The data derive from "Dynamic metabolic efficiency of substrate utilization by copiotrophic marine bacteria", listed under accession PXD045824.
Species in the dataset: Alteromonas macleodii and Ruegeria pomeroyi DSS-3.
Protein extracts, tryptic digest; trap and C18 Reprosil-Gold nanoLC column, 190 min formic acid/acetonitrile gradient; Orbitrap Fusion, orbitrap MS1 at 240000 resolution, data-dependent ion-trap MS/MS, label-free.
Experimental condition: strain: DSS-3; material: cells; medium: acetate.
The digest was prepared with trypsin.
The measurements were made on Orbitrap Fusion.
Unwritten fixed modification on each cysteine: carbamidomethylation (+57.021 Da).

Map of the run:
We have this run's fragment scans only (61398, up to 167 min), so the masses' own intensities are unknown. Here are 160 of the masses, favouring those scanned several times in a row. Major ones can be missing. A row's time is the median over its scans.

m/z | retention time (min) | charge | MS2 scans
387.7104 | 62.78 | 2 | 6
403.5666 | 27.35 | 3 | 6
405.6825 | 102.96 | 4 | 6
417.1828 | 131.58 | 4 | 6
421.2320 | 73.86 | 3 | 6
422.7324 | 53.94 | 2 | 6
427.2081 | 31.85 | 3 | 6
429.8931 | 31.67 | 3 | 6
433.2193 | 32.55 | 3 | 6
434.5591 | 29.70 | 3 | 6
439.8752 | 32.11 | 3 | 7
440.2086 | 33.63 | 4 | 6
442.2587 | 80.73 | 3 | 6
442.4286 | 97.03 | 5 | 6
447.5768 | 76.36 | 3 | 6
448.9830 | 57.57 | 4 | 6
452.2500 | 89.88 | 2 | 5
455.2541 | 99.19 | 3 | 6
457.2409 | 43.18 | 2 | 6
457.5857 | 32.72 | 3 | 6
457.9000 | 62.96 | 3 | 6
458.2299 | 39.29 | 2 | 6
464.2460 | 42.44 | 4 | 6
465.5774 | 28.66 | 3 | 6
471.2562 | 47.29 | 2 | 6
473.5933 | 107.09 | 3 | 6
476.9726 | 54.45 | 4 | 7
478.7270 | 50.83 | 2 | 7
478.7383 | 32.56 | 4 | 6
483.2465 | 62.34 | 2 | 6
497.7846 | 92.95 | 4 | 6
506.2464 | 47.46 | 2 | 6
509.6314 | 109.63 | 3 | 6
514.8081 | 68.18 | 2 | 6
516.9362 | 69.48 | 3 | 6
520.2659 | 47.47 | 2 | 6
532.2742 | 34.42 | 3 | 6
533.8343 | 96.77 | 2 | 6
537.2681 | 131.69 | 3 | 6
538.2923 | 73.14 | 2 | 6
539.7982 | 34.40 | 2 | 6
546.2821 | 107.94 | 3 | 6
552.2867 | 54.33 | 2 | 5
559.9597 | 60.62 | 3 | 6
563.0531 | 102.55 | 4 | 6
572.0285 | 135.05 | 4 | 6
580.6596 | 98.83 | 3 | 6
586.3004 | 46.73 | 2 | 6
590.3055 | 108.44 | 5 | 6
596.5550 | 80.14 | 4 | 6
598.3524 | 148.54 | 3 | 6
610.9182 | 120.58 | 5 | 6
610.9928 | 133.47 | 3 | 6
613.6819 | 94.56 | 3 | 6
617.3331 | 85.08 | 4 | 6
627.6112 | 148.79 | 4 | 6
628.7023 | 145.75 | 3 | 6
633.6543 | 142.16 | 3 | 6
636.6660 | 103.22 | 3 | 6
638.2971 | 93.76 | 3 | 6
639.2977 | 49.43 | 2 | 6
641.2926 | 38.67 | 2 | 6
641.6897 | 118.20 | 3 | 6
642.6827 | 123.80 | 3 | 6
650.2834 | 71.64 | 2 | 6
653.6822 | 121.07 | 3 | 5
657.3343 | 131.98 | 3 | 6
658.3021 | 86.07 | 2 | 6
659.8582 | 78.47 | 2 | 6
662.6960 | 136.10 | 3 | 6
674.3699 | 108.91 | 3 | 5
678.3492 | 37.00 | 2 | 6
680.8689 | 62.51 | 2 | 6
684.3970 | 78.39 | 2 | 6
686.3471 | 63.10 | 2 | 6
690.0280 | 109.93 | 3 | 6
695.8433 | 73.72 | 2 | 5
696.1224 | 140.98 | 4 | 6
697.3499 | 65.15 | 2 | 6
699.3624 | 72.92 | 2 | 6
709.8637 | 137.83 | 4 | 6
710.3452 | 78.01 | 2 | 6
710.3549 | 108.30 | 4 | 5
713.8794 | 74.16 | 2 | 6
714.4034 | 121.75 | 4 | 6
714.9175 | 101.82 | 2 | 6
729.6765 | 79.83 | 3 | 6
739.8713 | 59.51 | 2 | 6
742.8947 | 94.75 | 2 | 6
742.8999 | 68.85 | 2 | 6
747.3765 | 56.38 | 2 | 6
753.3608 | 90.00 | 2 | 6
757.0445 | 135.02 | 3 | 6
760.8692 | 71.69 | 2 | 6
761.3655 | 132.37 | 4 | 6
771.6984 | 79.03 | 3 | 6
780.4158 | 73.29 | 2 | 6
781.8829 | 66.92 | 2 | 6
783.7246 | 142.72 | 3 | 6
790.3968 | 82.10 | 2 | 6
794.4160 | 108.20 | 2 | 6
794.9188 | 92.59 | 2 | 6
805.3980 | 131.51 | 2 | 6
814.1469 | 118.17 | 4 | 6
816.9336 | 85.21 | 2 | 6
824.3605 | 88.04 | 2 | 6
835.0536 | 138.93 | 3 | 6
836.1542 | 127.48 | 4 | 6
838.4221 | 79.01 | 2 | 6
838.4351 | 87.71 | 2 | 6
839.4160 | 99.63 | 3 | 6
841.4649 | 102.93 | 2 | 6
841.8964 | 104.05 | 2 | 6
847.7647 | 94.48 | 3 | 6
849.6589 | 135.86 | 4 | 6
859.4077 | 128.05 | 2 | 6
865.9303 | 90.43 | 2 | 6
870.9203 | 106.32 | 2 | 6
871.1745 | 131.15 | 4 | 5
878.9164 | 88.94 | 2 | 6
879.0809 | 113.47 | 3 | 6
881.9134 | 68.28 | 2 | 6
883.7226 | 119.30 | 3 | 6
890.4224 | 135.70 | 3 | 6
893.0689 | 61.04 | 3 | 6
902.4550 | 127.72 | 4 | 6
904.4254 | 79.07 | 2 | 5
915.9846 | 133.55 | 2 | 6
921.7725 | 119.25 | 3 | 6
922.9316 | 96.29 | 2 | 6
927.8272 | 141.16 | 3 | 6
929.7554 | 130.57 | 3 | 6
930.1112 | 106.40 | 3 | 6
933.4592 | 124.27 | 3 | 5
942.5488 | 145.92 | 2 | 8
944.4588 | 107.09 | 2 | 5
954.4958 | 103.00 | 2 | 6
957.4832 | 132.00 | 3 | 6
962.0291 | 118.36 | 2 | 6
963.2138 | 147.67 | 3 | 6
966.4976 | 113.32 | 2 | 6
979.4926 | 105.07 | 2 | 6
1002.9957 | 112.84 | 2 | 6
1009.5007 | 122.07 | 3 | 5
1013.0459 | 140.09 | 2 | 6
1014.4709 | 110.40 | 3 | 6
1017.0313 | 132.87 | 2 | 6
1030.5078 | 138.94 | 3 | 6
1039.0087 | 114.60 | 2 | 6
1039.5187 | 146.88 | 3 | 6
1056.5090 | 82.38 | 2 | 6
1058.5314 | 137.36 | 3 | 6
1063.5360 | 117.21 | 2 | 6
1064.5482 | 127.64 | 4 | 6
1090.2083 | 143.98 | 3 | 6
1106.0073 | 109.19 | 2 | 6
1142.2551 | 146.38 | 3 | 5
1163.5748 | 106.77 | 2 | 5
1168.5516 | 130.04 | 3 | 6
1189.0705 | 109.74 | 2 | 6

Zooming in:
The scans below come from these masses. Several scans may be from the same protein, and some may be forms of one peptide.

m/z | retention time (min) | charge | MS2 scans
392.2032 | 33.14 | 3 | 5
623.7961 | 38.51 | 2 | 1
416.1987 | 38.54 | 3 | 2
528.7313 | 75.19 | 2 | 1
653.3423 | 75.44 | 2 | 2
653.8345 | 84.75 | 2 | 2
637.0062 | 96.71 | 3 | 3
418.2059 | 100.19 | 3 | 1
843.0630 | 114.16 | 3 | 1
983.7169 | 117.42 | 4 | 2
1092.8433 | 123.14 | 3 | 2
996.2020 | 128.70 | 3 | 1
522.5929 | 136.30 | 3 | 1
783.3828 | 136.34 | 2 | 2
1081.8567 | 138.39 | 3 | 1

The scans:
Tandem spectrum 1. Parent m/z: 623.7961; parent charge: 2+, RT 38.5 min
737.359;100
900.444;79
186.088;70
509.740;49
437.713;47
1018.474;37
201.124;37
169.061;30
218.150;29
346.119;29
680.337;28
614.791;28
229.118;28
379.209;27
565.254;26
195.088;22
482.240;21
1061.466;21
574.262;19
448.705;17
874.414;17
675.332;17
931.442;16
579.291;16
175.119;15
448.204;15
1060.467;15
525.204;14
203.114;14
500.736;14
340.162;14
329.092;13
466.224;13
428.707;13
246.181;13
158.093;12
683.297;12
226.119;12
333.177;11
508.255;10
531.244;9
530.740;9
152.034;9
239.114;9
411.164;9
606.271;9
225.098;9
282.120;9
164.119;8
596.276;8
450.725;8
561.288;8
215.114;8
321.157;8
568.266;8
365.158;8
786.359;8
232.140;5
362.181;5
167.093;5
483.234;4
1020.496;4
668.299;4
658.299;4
Possible sequences:
1. VESGHGTAEFGR [99%]
From: GMP synthase [glutamine-hydrolyzing] (guaA, Q5LRL6)
Peak identities: y1-NH3 158.093, int GH-CO 167.093, y1 175.119, int GH 195.088, a2 201.124, y2-NH3 215.114, b2 229.118, y2 232.140, int SGH 282.120, y3-NH3 362.181, y3 379.209, int ESGH 411.164, y8-H2O^2 428.707, y8^2 437.713, y9^2 466.224, y10-H2O^2 500.736, y4 508.255, y10^2 509.740, y11-H2O^2 565.254, y11^2 574.262, y5 579.291, prec-H2O^2 614.791, b7 668.299, y6 680.337, y7 737.359, y8 874.414, y9 931.442, y10 1018.474
Likely interfering peptide: GQCPQNLDDAK, charge 2, m/z 623.28; its peaks: b2 186.088, y2 218.150, y3 333.177, b3 346.119, y4 448.204, y5 561.288, y6 675.332, y8 900.444

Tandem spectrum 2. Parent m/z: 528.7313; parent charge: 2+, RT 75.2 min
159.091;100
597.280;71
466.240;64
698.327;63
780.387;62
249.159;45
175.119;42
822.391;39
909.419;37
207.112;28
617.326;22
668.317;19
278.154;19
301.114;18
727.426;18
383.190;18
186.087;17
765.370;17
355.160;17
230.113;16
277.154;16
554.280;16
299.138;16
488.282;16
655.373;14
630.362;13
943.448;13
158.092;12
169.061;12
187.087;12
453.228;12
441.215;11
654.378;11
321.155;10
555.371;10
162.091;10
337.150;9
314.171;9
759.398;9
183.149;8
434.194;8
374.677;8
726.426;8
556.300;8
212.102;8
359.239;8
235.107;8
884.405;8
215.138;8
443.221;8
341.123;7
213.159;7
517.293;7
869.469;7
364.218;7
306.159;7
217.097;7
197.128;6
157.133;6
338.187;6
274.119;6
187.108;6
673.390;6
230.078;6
Possible sequences:
1. GDWTMGAYR [99%]
From: GMP synthase [glutamine-hydrolyzing] (guaA, Q5LRL6)
Peak identities: y1-NH3 158.092, immonium W 159.091, y1 175.119, y2-NH3 321.155, b3-H2O 341.123, y7-NH3^2 434.194, y4 466.240, y5 597.280, y6 698.327, y7 884.405

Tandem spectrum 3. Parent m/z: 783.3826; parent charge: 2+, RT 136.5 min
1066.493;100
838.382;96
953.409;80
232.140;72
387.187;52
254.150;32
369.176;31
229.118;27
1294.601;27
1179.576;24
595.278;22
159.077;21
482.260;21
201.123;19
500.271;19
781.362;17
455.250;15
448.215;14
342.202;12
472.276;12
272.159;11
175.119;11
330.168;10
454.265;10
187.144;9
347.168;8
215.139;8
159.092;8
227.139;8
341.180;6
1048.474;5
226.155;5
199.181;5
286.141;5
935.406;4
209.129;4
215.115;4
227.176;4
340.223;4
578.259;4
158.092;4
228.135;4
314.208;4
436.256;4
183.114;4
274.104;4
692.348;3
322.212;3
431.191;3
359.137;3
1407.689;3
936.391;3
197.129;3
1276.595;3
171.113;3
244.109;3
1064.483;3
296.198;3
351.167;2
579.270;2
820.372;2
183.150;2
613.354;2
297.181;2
Possible sequences:
1. GTLDILDGWFTDGR [99%]
From: GMP synthase [glutamine-hydrolyzing] (guaA, Q5LRL6)
Peak identities: y1-NH3 158.092, b2 159.077, immonium W 159.092, y1 175.119, int TL-CO 187.144, int TL-H2O 197.129, int IL-CO 199.181, int LD-CO 201.123, y2-NH3 215.115, int TL 215.139, int IL 227.176, int LD 229.118, y2 232.140, int GW 244.109, b3-H2O 254.150, b3 272.159, int TDG 274.104, int LDG 286.141, int TLD 330.168, int LDI 342.202, y3 347.168, int DGW 359.137, b4-H2O 369.176, b4 387.187, y4-NH3 431.191, y4 448.215, a5 472.276, b5-H2O 482.260, b5 500.271, y5-NH3 578.259, y5 595.278, b6 613.354, y6 781.362, y7-H2O 820.372, y7 838.382, y8-H2O 935.406, y8-NH3 936.391, y8 953.409, y9-H2O 1048.474, y9 1066.493, y10 1179.576, y11-H2O 1276.595, y11 1294.601, y12 1407.689

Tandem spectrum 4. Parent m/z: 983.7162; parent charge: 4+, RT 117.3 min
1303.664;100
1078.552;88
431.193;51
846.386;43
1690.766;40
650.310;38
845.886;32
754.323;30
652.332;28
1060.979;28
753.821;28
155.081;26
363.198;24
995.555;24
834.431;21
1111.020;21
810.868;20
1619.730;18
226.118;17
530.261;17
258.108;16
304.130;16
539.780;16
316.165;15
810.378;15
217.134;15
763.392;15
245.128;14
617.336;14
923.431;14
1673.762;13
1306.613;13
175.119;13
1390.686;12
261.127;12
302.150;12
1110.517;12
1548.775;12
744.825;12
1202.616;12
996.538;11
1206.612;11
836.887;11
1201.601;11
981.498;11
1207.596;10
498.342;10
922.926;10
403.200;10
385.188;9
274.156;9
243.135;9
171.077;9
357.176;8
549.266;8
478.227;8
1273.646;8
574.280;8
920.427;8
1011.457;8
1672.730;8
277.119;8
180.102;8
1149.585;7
Possible sequences:
1. EQVWMSHGDHVAEIAPGFEVYGTSPGAPFAITADTSR via the M+1 peak [99%]
From: GMP synthase [glutamine-hydrolyzing] (guaA, Q5LRL6)
Peak identities: int PG 155.081, y1 175.119, int APG 226.118, int EI 243.135, y2-NH3 245.128, b2 258.108, int FE 277.119, int PGF 302.150, int APF 316.165, b3 357.176, y3 363.198, int PGFE 431.193, y4 478.227, int PGFEV 530.261, y10^2 539.780, y5 549.266, y6 650.310, y13^2 652.332, b13-H2O^2 744.825, b13^2 753.821, b13^2 13C 754.323, y7 763.392, b14^2 810.378, y8 834.431, b15-H2O^2 836.887, b15^2 845.886, b15^2 13C 846.386, b17^2 922.926, b17^2 13C 923.431, y9 981.498, b19^2 1060.979, y10 1078.552, b20^2 1110.517, b20^2 13C 1111.020, y11 1149.585, y12 1206.612, y13 1303.664, y14 1390.686, y16 1548.775, b14 1619.730, b15 1690.766

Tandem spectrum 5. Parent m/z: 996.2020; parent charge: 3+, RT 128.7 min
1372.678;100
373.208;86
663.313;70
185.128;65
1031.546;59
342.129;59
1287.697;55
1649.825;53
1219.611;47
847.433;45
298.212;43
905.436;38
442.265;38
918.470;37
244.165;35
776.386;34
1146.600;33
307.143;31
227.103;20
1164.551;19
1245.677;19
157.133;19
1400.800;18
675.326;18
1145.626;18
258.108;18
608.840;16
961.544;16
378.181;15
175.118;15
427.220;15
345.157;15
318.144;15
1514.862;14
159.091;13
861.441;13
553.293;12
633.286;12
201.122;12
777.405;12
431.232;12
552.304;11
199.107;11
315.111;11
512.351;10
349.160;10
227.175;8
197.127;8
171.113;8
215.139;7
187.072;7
Possible sequences:
1. AILLTTPHNPTGAILTPEDIAAIGDLACK [99%]
From: aspartate transaminase (SPOA0066, Q5LLG1)
Peak identities: a2 157.133, int IG 171.113, b2 185.128, int LT-H2O 197.127, int TP 199.107, int LT 215.139, int PE 227.103, int IL 227.175, b3 298.212, y2 307.143, int PED 342.129, int LAC 345.157, int PHN 349.160, y3 378.181, b5 512.351, b12^2 608.840, y6 663.313, y7 776.386, y8 847.433, y9 918.470, b9 961.544, y10 1031.546, y11 1146.600, b13 1287.697, y13 1372.678, b14 1400.800
Likely interfering peptide: AADIDFLTIGQYLQPTPK, charge 2, m/z 996.03; its peaks: y2 244.165, b3 258.108, y4 442.265, b6 633.286, y11 1245.677

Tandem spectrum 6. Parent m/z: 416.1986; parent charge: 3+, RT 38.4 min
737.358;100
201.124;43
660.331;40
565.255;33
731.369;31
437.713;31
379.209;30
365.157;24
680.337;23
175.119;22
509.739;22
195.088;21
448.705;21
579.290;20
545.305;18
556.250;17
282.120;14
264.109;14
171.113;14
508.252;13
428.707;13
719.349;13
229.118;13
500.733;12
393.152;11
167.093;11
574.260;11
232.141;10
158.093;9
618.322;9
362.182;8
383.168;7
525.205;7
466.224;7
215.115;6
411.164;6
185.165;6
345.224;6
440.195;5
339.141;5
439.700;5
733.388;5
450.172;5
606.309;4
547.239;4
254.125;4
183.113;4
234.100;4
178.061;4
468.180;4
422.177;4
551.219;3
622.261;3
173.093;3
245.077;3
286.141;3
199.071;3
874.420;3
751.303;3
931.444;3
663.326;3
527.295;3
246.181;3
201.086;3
The same neutral mass as scan 1, in a different charge state and at about the same time. Shared peaks include scan 1's y6, y7, y8, y8^2, y9, y9^2, y10^2 and y11^2.
Possible sequences:
1. VESGHGTAEFGR [99%]
From: GMP synthase [glutamine-hydrolyzing] (guaA, Q5LRL6)
Peak identities: y1-NH3 158.093, int GH-CO 167.093, int TA 173.093, y1 175.119, int GH 195.088, int AE 201.086, a2 201.124, y2-NH3 215.115, b2 229.118, y2 232.141, int SGH-H2O 264.109, int SGH 282.120, int SGHG 339.141, y3-NH3 362.182, y3 379.209, int ESGH 411.164, y8-H2O^2 428.707, y8^2 437.713, y9^2 466.224, y10-H2O^2 500.733, y4 508.252, y10^2 509.739, y11-H2O^2 565.255, y11^2 574.260, y5 579.290, y6 680.337, y7-H2O 719.349, y7 737.358, y8 874.420, y9 931.444
Likely interfering peptide: VADEAGLR, charge 2, m/z 415.72; its peaks: b2 171.113, b3 286.141, y3 345.224, y5 545.305, y6 660.331, y7 731.369

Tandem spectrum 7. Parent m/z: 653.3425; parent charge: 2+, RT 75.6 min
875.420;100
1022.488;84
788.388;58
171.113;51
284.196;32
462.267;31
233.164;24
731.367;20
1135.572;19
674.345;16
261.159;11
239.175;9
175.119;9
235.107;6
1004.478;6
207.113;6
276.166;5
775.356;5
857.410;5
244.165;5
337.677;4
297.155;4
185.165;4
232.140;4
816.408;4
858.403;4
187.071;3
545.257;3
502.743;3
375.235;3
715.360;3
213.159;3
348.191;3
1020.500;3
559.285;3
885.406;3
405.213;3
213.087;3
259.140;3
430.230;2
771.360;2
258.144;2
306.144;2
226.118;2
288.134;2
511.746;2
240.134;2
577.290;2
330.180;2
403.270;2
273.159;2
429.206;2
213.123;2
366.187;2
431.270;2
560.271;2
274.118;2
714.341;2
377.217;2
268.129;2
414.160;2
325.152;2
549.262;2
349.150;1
Possible sequences:
1. AVIFSGGPDSVTR [99%]
From: GMP synthase [glutamine-hydrolyzing] (guaA, Q5LRL6)
Peak identities: b2 171.113, y1 175.119, int VI-CO 185.165, int FS-CO 207.113, int PD 213.087, int VI 213.159, int IF-CO 233.164, int FS 235.107, y2-NH3 259.140, int IF 261.159, y2 276.166, b3 284.196, int IFS-H2O 330.180, y6^2 337.677, int IFS 348.191, int FSGG 349.150, y7^2 366.187, y3 375.235, int IFSG 405.213, y9-H2O^2 429.206, y4 462.267, y10-H2O^2 502.743, y10^2 511.746, y5-H2O 559.285, y5-NH3 560.271, y5 577.290, y6 674.345, y7-NH3 714.341, y7 731.367, y8-NH3 771.360, y8 788.388, y9-H2O 857.410, y9 875.420, y10-H2O 1004.478, y10 1022.488, y11 1135.572

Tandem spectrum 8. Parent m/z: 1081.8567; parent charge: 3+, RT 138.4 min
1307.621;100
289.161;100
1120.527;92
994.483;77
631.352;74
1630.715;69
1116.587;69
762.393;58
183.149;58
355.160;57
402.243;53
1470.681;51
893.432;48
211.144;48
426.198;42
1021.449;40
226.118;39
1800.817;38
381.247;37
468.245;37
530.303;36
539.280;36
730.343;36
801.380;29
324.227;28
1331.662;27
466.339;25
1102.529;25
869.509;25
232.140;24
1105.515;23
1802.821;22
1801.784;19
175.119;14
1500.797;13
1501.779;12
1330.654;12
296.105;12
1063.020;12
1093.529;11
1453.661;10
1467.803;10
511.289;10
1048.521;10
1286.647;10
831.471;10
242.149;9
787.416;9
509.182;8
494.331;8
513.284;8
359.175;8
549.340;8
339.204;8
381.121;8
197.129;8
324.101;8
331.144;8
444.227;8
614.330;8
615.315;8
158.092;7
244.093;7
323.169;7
Possible sequences:
1. APQEIFDYGVPILGICYGQQTMMTQLGGR [99%]
From: GMP synthase [glutamine-hydrolyzing] (guaA, Q5LRL6)
Peak identities: y1-NH3 158.092, y1 175.119, int PI-CO 183.149, int VP 197.129, int PI 211.144, int PQ 226.118, y2 232.140, int QL 242.149, y3 289.161, int CY-CO 296.105, int CY 324.101, int PIL 324.227, int GIC 331.144, int PQE 355.160, int CYG 381.121, int PILG 381.247, y4 402.243, b4 426.198, int LGIC 444.227, int PQEI 468.245, int PILGI 494.331, int CYGQ 509.182, a5 511.289, y5 530.303, b5 539.280, y6-NH3 614.330, int PQEIF 615.315, y6 631.352, int PQEIFD 730.343, y7 762.393, b7 801.380, y8 893.432, y9 994.483, b10-H2O 1102.529, y10-NH3 1105.515, b10 1120.527, y12 1307.621, b12 1330.654, y13-NH3 1453.661, y13 1470.681, y14 1630.715, y16 1800.817

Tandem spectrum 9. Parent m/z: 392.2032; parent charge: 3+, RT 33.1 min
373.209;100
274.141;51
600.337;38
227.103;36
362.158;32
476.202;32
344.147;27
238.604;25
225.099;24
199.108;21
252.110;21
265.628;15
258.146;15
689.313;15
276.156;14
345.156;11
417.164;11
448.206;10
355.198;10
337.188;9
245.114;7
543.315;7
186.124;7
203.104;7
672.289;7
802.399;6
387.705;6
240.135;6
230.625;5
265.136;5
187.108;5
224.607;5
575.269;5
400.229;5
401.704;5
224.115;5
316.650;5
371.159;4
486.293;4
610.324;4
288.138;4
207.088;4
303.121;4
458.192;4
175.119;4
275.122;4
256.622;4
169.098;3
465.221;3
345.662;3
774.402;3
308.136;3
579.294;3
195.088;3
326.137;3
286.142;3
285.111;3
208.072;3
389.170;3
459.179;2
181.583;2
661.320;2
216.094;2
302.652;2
Possible sequences:
1. SHHNVGGLPEK [99%]
From: GMP synthase [glutamine-hydrolyzing] (guaA, Q5LRL6)
Peak identities: b3^2 181.583, y3^2 187.108, int PE-CO 199.108, b2-H2O 207.088, int HN-CO 224.115, b2 225.099, int PE 227.103, b4^2 238.604, int HN 252.110, y2-H2O 258.146, y2 276.156, b5^2 288.138, b6-NH3^2 308.136, b6^2 316.650, b3-H2O 344.147, b7^2 345.156, y3-H2O 355.198, b3 362.158, y3 373.209, int HHN 389.170, b8^2 401.704, a4 448.206, b4-H2O 458.192, b4-NH3 459.179, b4 476.202, y4 486.293, y5 543.315, b5 575.269, y6 600.337, a7 661.320, b7-NH3 672.289, b7 689.313, a8 774.402, b8 802.399

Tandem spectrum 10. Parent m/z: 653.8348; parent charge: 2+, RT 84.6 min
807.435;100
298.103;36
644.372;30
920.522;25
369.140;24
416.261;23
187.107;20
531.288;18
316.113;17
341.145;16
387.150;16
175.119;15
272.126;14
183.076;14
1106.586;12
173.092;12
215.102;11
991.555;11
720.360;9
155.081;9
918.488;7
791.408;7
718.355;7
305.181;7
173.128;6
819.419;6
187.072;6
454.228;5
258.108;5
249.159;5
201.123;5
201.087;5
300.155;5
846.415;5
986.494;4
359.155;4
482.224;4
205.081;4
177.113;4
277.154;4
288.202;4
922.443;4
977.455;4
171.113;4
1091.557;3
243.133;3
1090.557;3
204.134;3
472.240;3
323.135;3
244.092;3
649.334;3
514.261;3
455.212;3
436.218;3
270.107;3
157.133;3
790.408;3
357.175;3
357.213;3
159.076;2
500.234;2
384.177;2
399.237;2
Possible sequences:
1. EADAIYIDQIR [99%]
From: GMP synthase [glutamine-hydrolyzing] (guaA, Q5LRL6)
Peak identities: int AD-CO 159.076, a2 173.092, y1 175.119, b2-H2O 183.076, int AD 187.072, b2 201.087, int DQ 244.092, int IY-CO 249.159, int ADA 258.108, int IY 277.154, y2 288.202, b3-H2O 298.103, int DAI 300.155, b3 316.113, int IDQ 357.175, a4 359.155, b4-H2O 369.140, b4 387.150, y3-NH3 399.237, y3 416.261, a5 472.240, b5-H2O 482.224, b5 500.234, y4-NH3 514.261, y4 531.288, y5 644.372, y6-NH3 790.408, y6 807.435, y7 920.522, y8 991.555, y9 1106.586

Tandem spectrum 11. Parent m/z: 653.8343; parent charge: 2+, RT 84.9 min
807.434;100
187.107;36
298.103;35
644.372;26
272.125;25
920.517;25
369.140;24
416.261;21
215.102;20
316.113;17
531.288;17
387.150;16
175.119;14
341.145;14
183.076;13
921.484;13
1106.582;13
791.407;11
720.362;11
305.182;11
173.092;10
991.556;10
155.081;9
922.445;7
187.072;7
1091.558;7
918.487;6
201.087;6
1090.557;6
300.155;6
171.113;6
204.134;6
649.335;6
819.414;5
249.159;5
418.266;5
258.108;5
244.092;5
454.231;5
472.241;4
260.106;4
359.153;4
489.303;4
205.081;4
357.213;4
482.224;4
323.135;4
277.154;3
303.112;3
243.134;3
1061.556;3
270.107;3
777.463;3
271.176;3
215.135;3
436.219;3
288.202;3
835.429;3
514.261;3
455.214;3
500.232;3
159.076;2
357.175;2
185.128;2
The same precursor as scan 10 and at about the same time. Shared peaks include that scan's y2, y3, y4, y5, y6, y7, y8 and y9.
Possible sequences:
1. EADAIYIDQIR [99%]
From: GMP synthase [glutamine-hydrolyzing] (guaA, Q5LRL6)
Peak identities: int AD-CO 159.076, a2 173.092, y1 175.119, b2-H2O 183.076, int AI 185.128, int AD 187.072, b2 201.087, int DQ 244.092, int IY-CO 249.159, int ADA 258.108, y2-NH3 271.176, int IY 277.154, y2 288.202, b3-H2O 298.103, int DAI 300.155, b3 316.113, int IDQ 357.175, a4 359.153, b4-H2O 369.140, b4 387.150, y3 416.261, a5 472.241, b5-H2O 482.224, b5 500.232, y4-NH3 514.261, y4 531.288, y5 644.372, y6 807.434, y7 920.517, y8 991.556, y9 1106.582

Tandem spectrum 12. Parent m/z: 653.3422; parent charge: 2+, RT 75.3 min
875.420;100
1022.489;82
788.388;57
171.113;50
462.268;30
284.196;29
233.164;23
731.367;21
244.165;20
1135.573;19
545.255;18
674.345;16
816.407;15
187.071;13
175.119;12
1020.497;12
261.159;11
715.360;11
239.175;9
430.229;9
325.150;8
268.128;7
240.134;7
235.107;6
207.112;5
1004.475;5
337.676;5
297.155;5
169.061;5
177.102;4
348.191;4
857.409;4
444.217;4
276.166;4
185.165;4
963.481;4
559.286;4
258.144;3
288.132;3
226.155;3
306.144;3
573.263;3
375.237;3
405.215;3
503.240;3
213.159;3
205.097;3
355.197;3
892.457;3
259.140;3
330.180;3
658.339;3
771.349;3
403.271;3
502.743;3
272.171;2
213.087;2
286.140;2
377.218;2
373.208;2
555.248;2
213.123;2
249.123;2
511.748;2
The same precursor as scan 7 and at about the same time. Shared peaks include scan 7's y6, y6^2, y7, y8, y9, y10, y10^2 and y11.
Possible sequences:
1. AVIFSGGPDSVTR [99%]
From: GMP synthase [glutamine-hydrolyzing] (guaA, Q5LRL6)
Peak identities: b2 171.113, y1 175.119, int VI-CO 185.165, int FS-CO 207.112, int PD 213.087, int VI 213.159, int IF-CO 233.164, int FS 235.107, y2-NH3 259.140, int IF 261.159, y2 276.166, b3 284.196, int IFS-H2O 330.180, y6^2 337.676, int IFS 348.191, y3 375.237, int IFSG 405.215, y4 462.268, y10-H2O^2 502.743, y10-NH3^2 503.240, y10^2 511.748, y5-H2O 559.286, y6 674.345, y7 731.367, y8 788.388, y9-H2O 857.409, y9 875.420, y10-H2O 1004.475, y10 1022.489, y11 1135.573
Likely interfering peptide: EGVGFTGIDGEPK, charge 2, m/z 653.32; its peaks: b2 187.071, y2 244.165, b3 286.140, y3 373.208, y4 430.229, y5 545.255, y6 658.339, y7 715.360, y8 816.407, y9 963.481, y10 1020.497

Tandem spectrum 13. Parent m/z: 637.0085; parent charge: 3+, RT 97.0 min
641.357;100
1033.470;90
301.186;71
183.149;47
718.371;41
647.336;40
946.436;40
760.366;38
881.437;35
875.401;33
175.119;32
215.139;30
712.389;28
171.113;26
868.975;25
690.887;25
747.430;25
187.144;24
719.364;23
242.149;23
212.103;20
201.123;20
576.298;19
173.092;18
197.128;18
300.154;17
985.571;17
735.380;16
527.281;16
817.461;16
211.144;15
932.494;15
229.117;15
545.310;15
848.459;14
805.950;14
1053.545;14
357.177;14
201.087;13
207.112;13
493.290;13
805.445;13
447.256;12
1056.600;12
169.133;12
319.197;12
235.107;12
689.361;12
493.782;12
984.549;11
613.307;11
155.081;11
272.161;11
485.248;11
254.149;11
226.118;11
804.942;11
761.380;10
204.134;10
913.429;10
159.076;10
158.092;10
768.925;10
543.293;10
Possible sequences:
1. ATGADLVPVPLRPENGFR [90%]
From: aspartate transaminase (SPOA0066, Q5LLG1)
Peak identities: b2-H2O 155.081, y1-NH3 158.092, b2 173.092, y1 175.119, b3-H2O 212.103, int ADL 300.154, int GADL 357.177, y9^2 543.293, y11^2 641.357, y12^2 690.887, y13^2 747.430, y14^2 804.942, y14^2 13C 805.445, y14^2 13C2 805.950, y16^2 868.975

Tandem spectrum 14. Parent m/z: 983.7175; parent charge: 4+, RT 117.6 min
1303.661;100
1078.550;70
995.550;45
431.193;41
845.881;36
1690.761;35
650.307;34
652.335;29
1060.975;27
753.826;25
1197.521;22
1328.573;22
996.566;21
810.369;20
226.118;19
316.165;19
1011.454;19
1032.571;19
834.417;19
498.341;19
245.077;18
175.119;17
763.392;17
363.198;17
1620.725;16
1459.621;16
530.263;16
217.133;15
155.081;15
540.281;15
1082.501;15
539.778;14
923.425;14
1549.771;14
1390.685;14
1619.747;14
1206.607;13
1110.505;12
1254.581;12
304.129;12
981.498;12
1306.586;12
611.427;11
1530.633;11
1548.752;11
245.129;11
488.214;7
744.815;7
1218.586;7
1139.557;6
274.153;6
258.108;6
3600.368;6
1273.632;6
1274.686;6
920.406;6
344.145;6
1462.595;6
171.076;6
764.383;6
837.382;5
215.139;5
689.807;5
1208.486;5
Possible sequences:
1. EQVWMSHGDHVAEIAPGFEVYGTSPGAPFAITADTSR via the M+1 peak [98%]
From: GMP synthase [glutamine-hydrolyzing] (guaA, Q5LRL6)
Peak identities: int PG 155.081, y1 175.119, int IT 215.139, int PF-CO 217.133, int APG 226.118, int PF 245.129, b2 258.108, int APF 316.165, y3 363.198, int PGFE 431.193, int PGFEV 530.263, y10^2 539.778, y10^2 13C 540.281, y6 650.307, y13^2 652.335, b13-H2O^2 744.815, b13^2 753.826, y7 763.392, b14^2 810.369, b15^2 845.881, y9 981.498, b19^2 1060.975, y10 1078.550, b20^2 1110.505, y12 1206.607, y13 1303.661, y14 1390.685, y16 1548.752, b15 1690.761

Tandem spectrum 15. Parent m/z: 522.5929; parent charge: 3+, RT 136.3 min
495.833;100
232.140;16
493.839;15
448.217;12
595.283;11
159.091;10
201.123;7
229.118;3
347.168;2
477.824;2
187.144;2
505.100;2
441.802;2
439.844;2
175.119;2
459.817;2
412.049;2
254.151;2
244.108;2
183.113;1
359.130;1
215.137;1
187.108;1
The same neutral mass as scan 3, in a different charge state and at about the same time. Shared peaks include that scan's y1, y2, y3, y4 and y5.
Possible sequences:
1. GTLDILDGWFTDGR [90%]
From: GMP synthase [glutamine-hydrolyzing] (guaA, Q5LRL6)
Peak identities: immonium W 159.091, y1 175.119, y2 232.140, b3-H2O 254.151, y3 347.168, y4 448.217, y5 595.283

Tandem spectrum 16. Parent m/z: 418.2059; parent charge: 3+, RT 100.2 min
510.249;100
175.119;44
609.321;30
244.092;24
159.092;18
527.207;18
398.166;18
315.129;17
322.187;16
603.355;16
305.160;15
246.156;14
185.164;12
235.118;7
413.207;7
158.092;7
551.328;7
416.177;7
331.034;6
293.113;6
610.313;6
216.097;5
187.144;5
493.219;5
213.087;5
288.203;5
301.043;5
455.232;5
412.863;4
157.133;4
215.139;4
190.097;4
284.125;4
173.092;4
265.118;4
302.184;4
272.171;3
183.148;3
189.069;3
Possible sequences:
1. NEATEVVGMFR [99%]
From: GMP synthase [glutamine-hydrolyzing] (guaA, Q5LRL6)
Peak identities: y1-NH3 158.092, int AT 173.092, y1 175.119, int GM 189.069, a2 216.097, b2 244.092, y5^2 305.160, b3 315.129, y2 322.187, b4-H2O 398.166, b4 416.177, y4-NH3 493.219, y4 510.249, b5-H2O 527.207, y5 609.321

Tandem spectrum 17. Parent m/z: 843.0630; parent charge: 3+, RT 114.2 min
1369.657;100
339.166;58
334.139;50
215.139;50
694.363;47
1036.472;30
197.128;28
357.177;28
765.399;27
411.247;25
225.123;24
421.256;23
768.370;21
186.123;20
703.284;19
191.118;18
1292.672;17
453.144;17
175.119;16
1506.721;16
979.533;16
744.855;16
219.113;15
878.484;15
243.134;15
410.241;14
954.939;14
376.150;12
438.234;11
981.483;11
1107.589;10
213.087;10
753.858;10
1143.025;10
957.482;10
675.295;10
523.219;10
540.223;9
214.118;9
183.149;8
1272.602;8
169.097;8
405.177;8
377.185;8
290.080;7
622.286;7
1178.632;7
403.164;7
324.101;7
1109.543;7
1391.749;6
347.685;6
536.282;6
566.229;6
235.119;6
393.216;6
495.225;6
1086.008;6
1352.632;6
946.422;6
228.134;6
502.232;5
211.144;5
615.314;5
Possible sequences:
1. ELNVYCEIHPYQNVTMDFVR [99%]
From: GMP synthase [glutamine-hydrolyzing] (guaA, Q5LRL6)
Peak identities: y1 175.119, int NV-CO 186.123, int NV 214.118, a2 215.139, b2-H2O 225.123, int LN 228.134, int HP 235.119, b2 243.134, int CE 290.080, int YC 324.101, b3-H2O 339.166, b3 357.177, int NVY 377.185, int CEI 403.164, y3 421.256, b4-H2O 438.234, int YCE 453.144, y4 536.282, int CEIH 540.223, int YCEI 566.229, y12-H2O^2 744.855, y12^2 753.858, y6 768.370, y15-NH3^2 946.422, y15^2 954.939, y8 981.483, y16^2 1036.472, y17^2 1086.008, y9 1109.543, y18^2 1143.025, y10 1272.602, y11-NH3 1352.632, y11 1369.657, y12 1506.721

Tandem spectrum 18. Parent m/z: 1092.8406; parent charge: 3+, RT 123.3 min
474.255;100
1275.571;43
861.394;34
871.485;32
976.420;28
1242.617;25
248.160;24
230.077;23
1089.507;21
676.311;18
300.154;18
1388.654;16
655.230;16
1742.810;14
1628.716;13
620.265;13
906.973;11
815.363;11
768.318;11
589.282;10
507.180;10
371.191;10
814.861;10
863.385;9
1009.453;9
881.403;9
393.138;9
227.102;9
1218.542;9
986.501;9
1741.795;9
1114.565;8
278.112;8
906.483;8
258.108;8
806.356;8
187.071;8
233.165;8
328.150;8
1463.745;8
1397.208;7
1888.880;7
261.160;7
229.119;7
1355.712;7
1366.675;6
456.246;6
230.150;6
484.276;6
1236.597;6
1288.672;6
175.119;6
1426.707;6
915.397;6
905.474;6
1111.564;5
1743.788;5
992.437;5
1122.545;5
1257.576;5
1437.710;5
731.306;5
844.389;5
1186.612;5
Possible sequences:
1. DNYNIQLIHADESDLFLGELDGQSDPETK [99%]
From: GMP synthase [glutamine-hydrolyzing] (guaA, Q5LRL6)
Peak identities: int AD 187.071, int PE 227.102, y4-NH3^2 229.119, b2 230.077, y2-H2O 230.150, int LF-CO 233.165, y2 248.160, int LF 261.160, int NY 278.112, int LGE 300.154, int PET 328.150, b3 393.138, y4-H2O 456.246, y4 474.255, b4 507.180, y5 589.282, b5 620.265, y6 676.311, b6-NH3 731.306, b14-NH3^2 806.356, b14^2 814.861, b14^2 13C 815.363, b7-NH3 844.389, b7 861.394, y9 976.420, y10 1089.507, b9 1111.564, y11 1218.542, y12-H2O 1257.576, y12 1275.571, y13 1388.654, b14 1628.716, b15 1741.795, b15 13C 1742.810, b16 1888.880

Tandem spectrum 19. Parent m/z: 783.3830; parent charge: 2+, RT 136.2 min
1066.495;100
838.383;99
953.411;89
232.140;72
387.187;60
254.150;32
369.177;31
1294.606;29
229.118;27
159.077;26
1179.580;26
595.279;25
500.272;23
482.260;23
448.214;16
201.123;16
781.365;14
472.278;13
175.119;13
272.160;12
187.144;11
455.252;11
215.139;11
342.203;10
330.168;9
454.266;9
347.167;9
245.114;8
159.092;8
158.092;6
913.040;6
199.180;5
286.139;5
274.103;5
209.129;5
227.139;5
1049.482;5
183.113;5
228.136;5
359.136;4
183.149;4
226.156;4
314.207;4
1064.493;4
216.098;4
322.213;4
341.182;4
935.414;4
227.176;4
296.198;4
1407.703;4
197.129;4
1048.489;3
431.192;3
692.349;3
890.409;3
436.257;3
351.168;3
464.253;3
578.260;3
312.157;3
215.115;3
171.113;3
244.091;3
Same precursor as scan 3 and at about the same time. Shared peaks include scan 3's y4, y5, y6, y7, y8, y9, y10 and y11.
Possible sequences:
1. GTLDILDGWFTDGR [99%]
From: GMP synthase [glutamine-hydrolyzing] (guaA, Q5LRL6)
Peak identities: y1-NH3 158.092, b2 159.077, immonium W 159.092, y1 175.119, int TL-CO 187.144, int TL-H2O 197.129, int IL-CO 199.180, int LD-CO 201.123, y2-NH3 215.115, int TL 215.139, int IL 227.176, int LD 229.118, y2 232.140, b3-H2O 254.150, b3 272.160, int TDG 274.103, int LDG 286.139, int TLD-H2O 312.157, int TLD 330.168, int LDI 342.203, y3 347.167, int DGW 359.136, b4-H2O 369.177, b4 387.187, y4-NH3 431.192, y4 448.214, a5 472.278, b5-H2O 482.260, b5 500.272, y5-NH3 578.260, y5 595.279, y6 781.365, y7 838.383, y8 953.411, y9-H2O 1048.489, y9 1066.495, y10 1179.580, y11 1294.606

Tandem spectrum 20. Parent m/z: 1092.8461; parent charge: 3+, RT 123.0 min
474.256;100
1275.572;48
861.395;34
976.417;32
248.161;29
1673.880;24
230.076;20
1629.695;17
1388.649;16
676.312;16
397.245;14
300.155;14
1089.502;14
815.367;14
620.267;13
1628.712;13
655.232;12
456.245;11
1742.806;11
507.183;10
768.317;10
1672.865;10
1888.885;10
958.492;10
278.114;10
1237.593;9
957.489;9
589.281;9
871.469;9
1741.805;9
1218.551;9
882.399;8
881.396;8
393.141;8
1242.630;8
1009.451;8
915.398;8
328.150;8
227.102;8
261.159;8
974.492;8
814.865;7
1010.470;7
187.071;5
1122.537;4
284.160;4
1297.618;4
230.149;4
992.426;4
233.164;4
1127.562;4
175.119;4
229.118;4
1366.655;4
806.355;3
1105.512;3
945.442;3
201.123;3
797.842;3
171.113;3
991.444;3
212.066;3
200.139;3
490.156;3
Same precursor as scan 18 and at about the same time. Shared peaks include scan 18's y4, y5, y6, y9, y10, y11, y12 and y13.
Possible sequences:
1. DNYNIQLIHADESDLFLGELDGQSDPETK [99%]
From: GMP synthase [glutamine-hydrolyzing] (guaA, Q5LRL6)
Peak identities: int LG 171.113, int AD 187.071, b2-H2O 212.066, int PE 227.102, y4-NH3^2 229.118, b2 230.076, y2-H2O 230.149, int LF-CO 233.164, y2 248.161, int LF 261.159, int NY 278.114, int LGE 300.155, int PET 328.150, b3 393.141, y4-H2O 456.245, y4 474.256, b4-NH3 490.156, b4 507.183, y5 589.281, b5 620.267, y6 676.312, b14-NH3^2 806.355, b14^2 814.865, b14^2 13C 815.367, b8 974.492, y9 976.417, y10 1089.502, y11 1218.551, y12 1275.572, b11 1297.618, y13 1388.649, b14 1628.712, b15 1741.805, b15 13C 1742.806, b16 1888.885

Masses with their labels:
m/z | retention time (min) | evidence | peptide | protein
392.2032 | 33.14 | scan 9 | SHHNVGGLPEK | guaA
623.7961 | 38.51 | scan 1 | VESGHGTAEFGR | guaA
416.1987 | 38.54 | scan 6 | VESGHGTAEFGR | guaA
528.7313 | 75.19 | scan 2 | GDWTMGAYR | guaA
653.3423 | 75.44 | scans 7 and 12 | AVIFSGGPDSVTR | guaA
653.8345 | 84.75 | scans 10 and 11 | EADAIYIDQIR | guaA
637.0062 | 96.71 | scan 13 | ATGADLVPVPLRPENGFR | aspartate transaminase (Q5LLG1)
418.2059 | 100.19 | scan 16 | NEATEVVGMFR | guaA
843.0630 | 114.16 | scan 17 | ELNVYCEIHPYQNVTMDFVR | guaA
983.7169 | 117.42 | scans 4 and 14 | EQVWMSHGDHVAEIAPGFEVYGTSPGAPFAITADTSR via the M+1 peak | guaA
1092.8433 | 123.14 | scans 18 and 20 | DNYNIQLIHADESDLFLGELDGQSDPETK | guaA
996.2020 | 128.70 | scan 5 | AILLTTPHNPTGAILTPEDIAAIGDLACK | aspartate transaminase (Q5LLG1)
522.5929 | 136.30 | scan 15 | GTLDILDGWFTDGR | guaA
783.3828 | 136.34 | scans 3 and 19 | GTLDILDGWFTDGR | guaA
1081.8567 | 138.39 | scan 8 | APQEIFDYGVPILGICYGQQTMMTQLGGR | guaA

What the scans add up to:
- Scans 1, 2, 3, 4, 6, 7, 8, 9, 10, 11, 12, 14, 15, 16, 17, 18, 19 and 20: 11 peptides of GMP synthase [glutamine-hydrolyzing] (guaA, Q5LRL6). These scans cover residues 28-47, 53-65, 71-111, 118-168, 200-208, 262-301, 351-361 and 420-430 of its 519 residues.
- Scans 5 and 13: 2 peptides of aspartate transaminase (SPOA0066, Q5LLG1). These scans cover residues 135-152 and 168-196 of its 395 residues.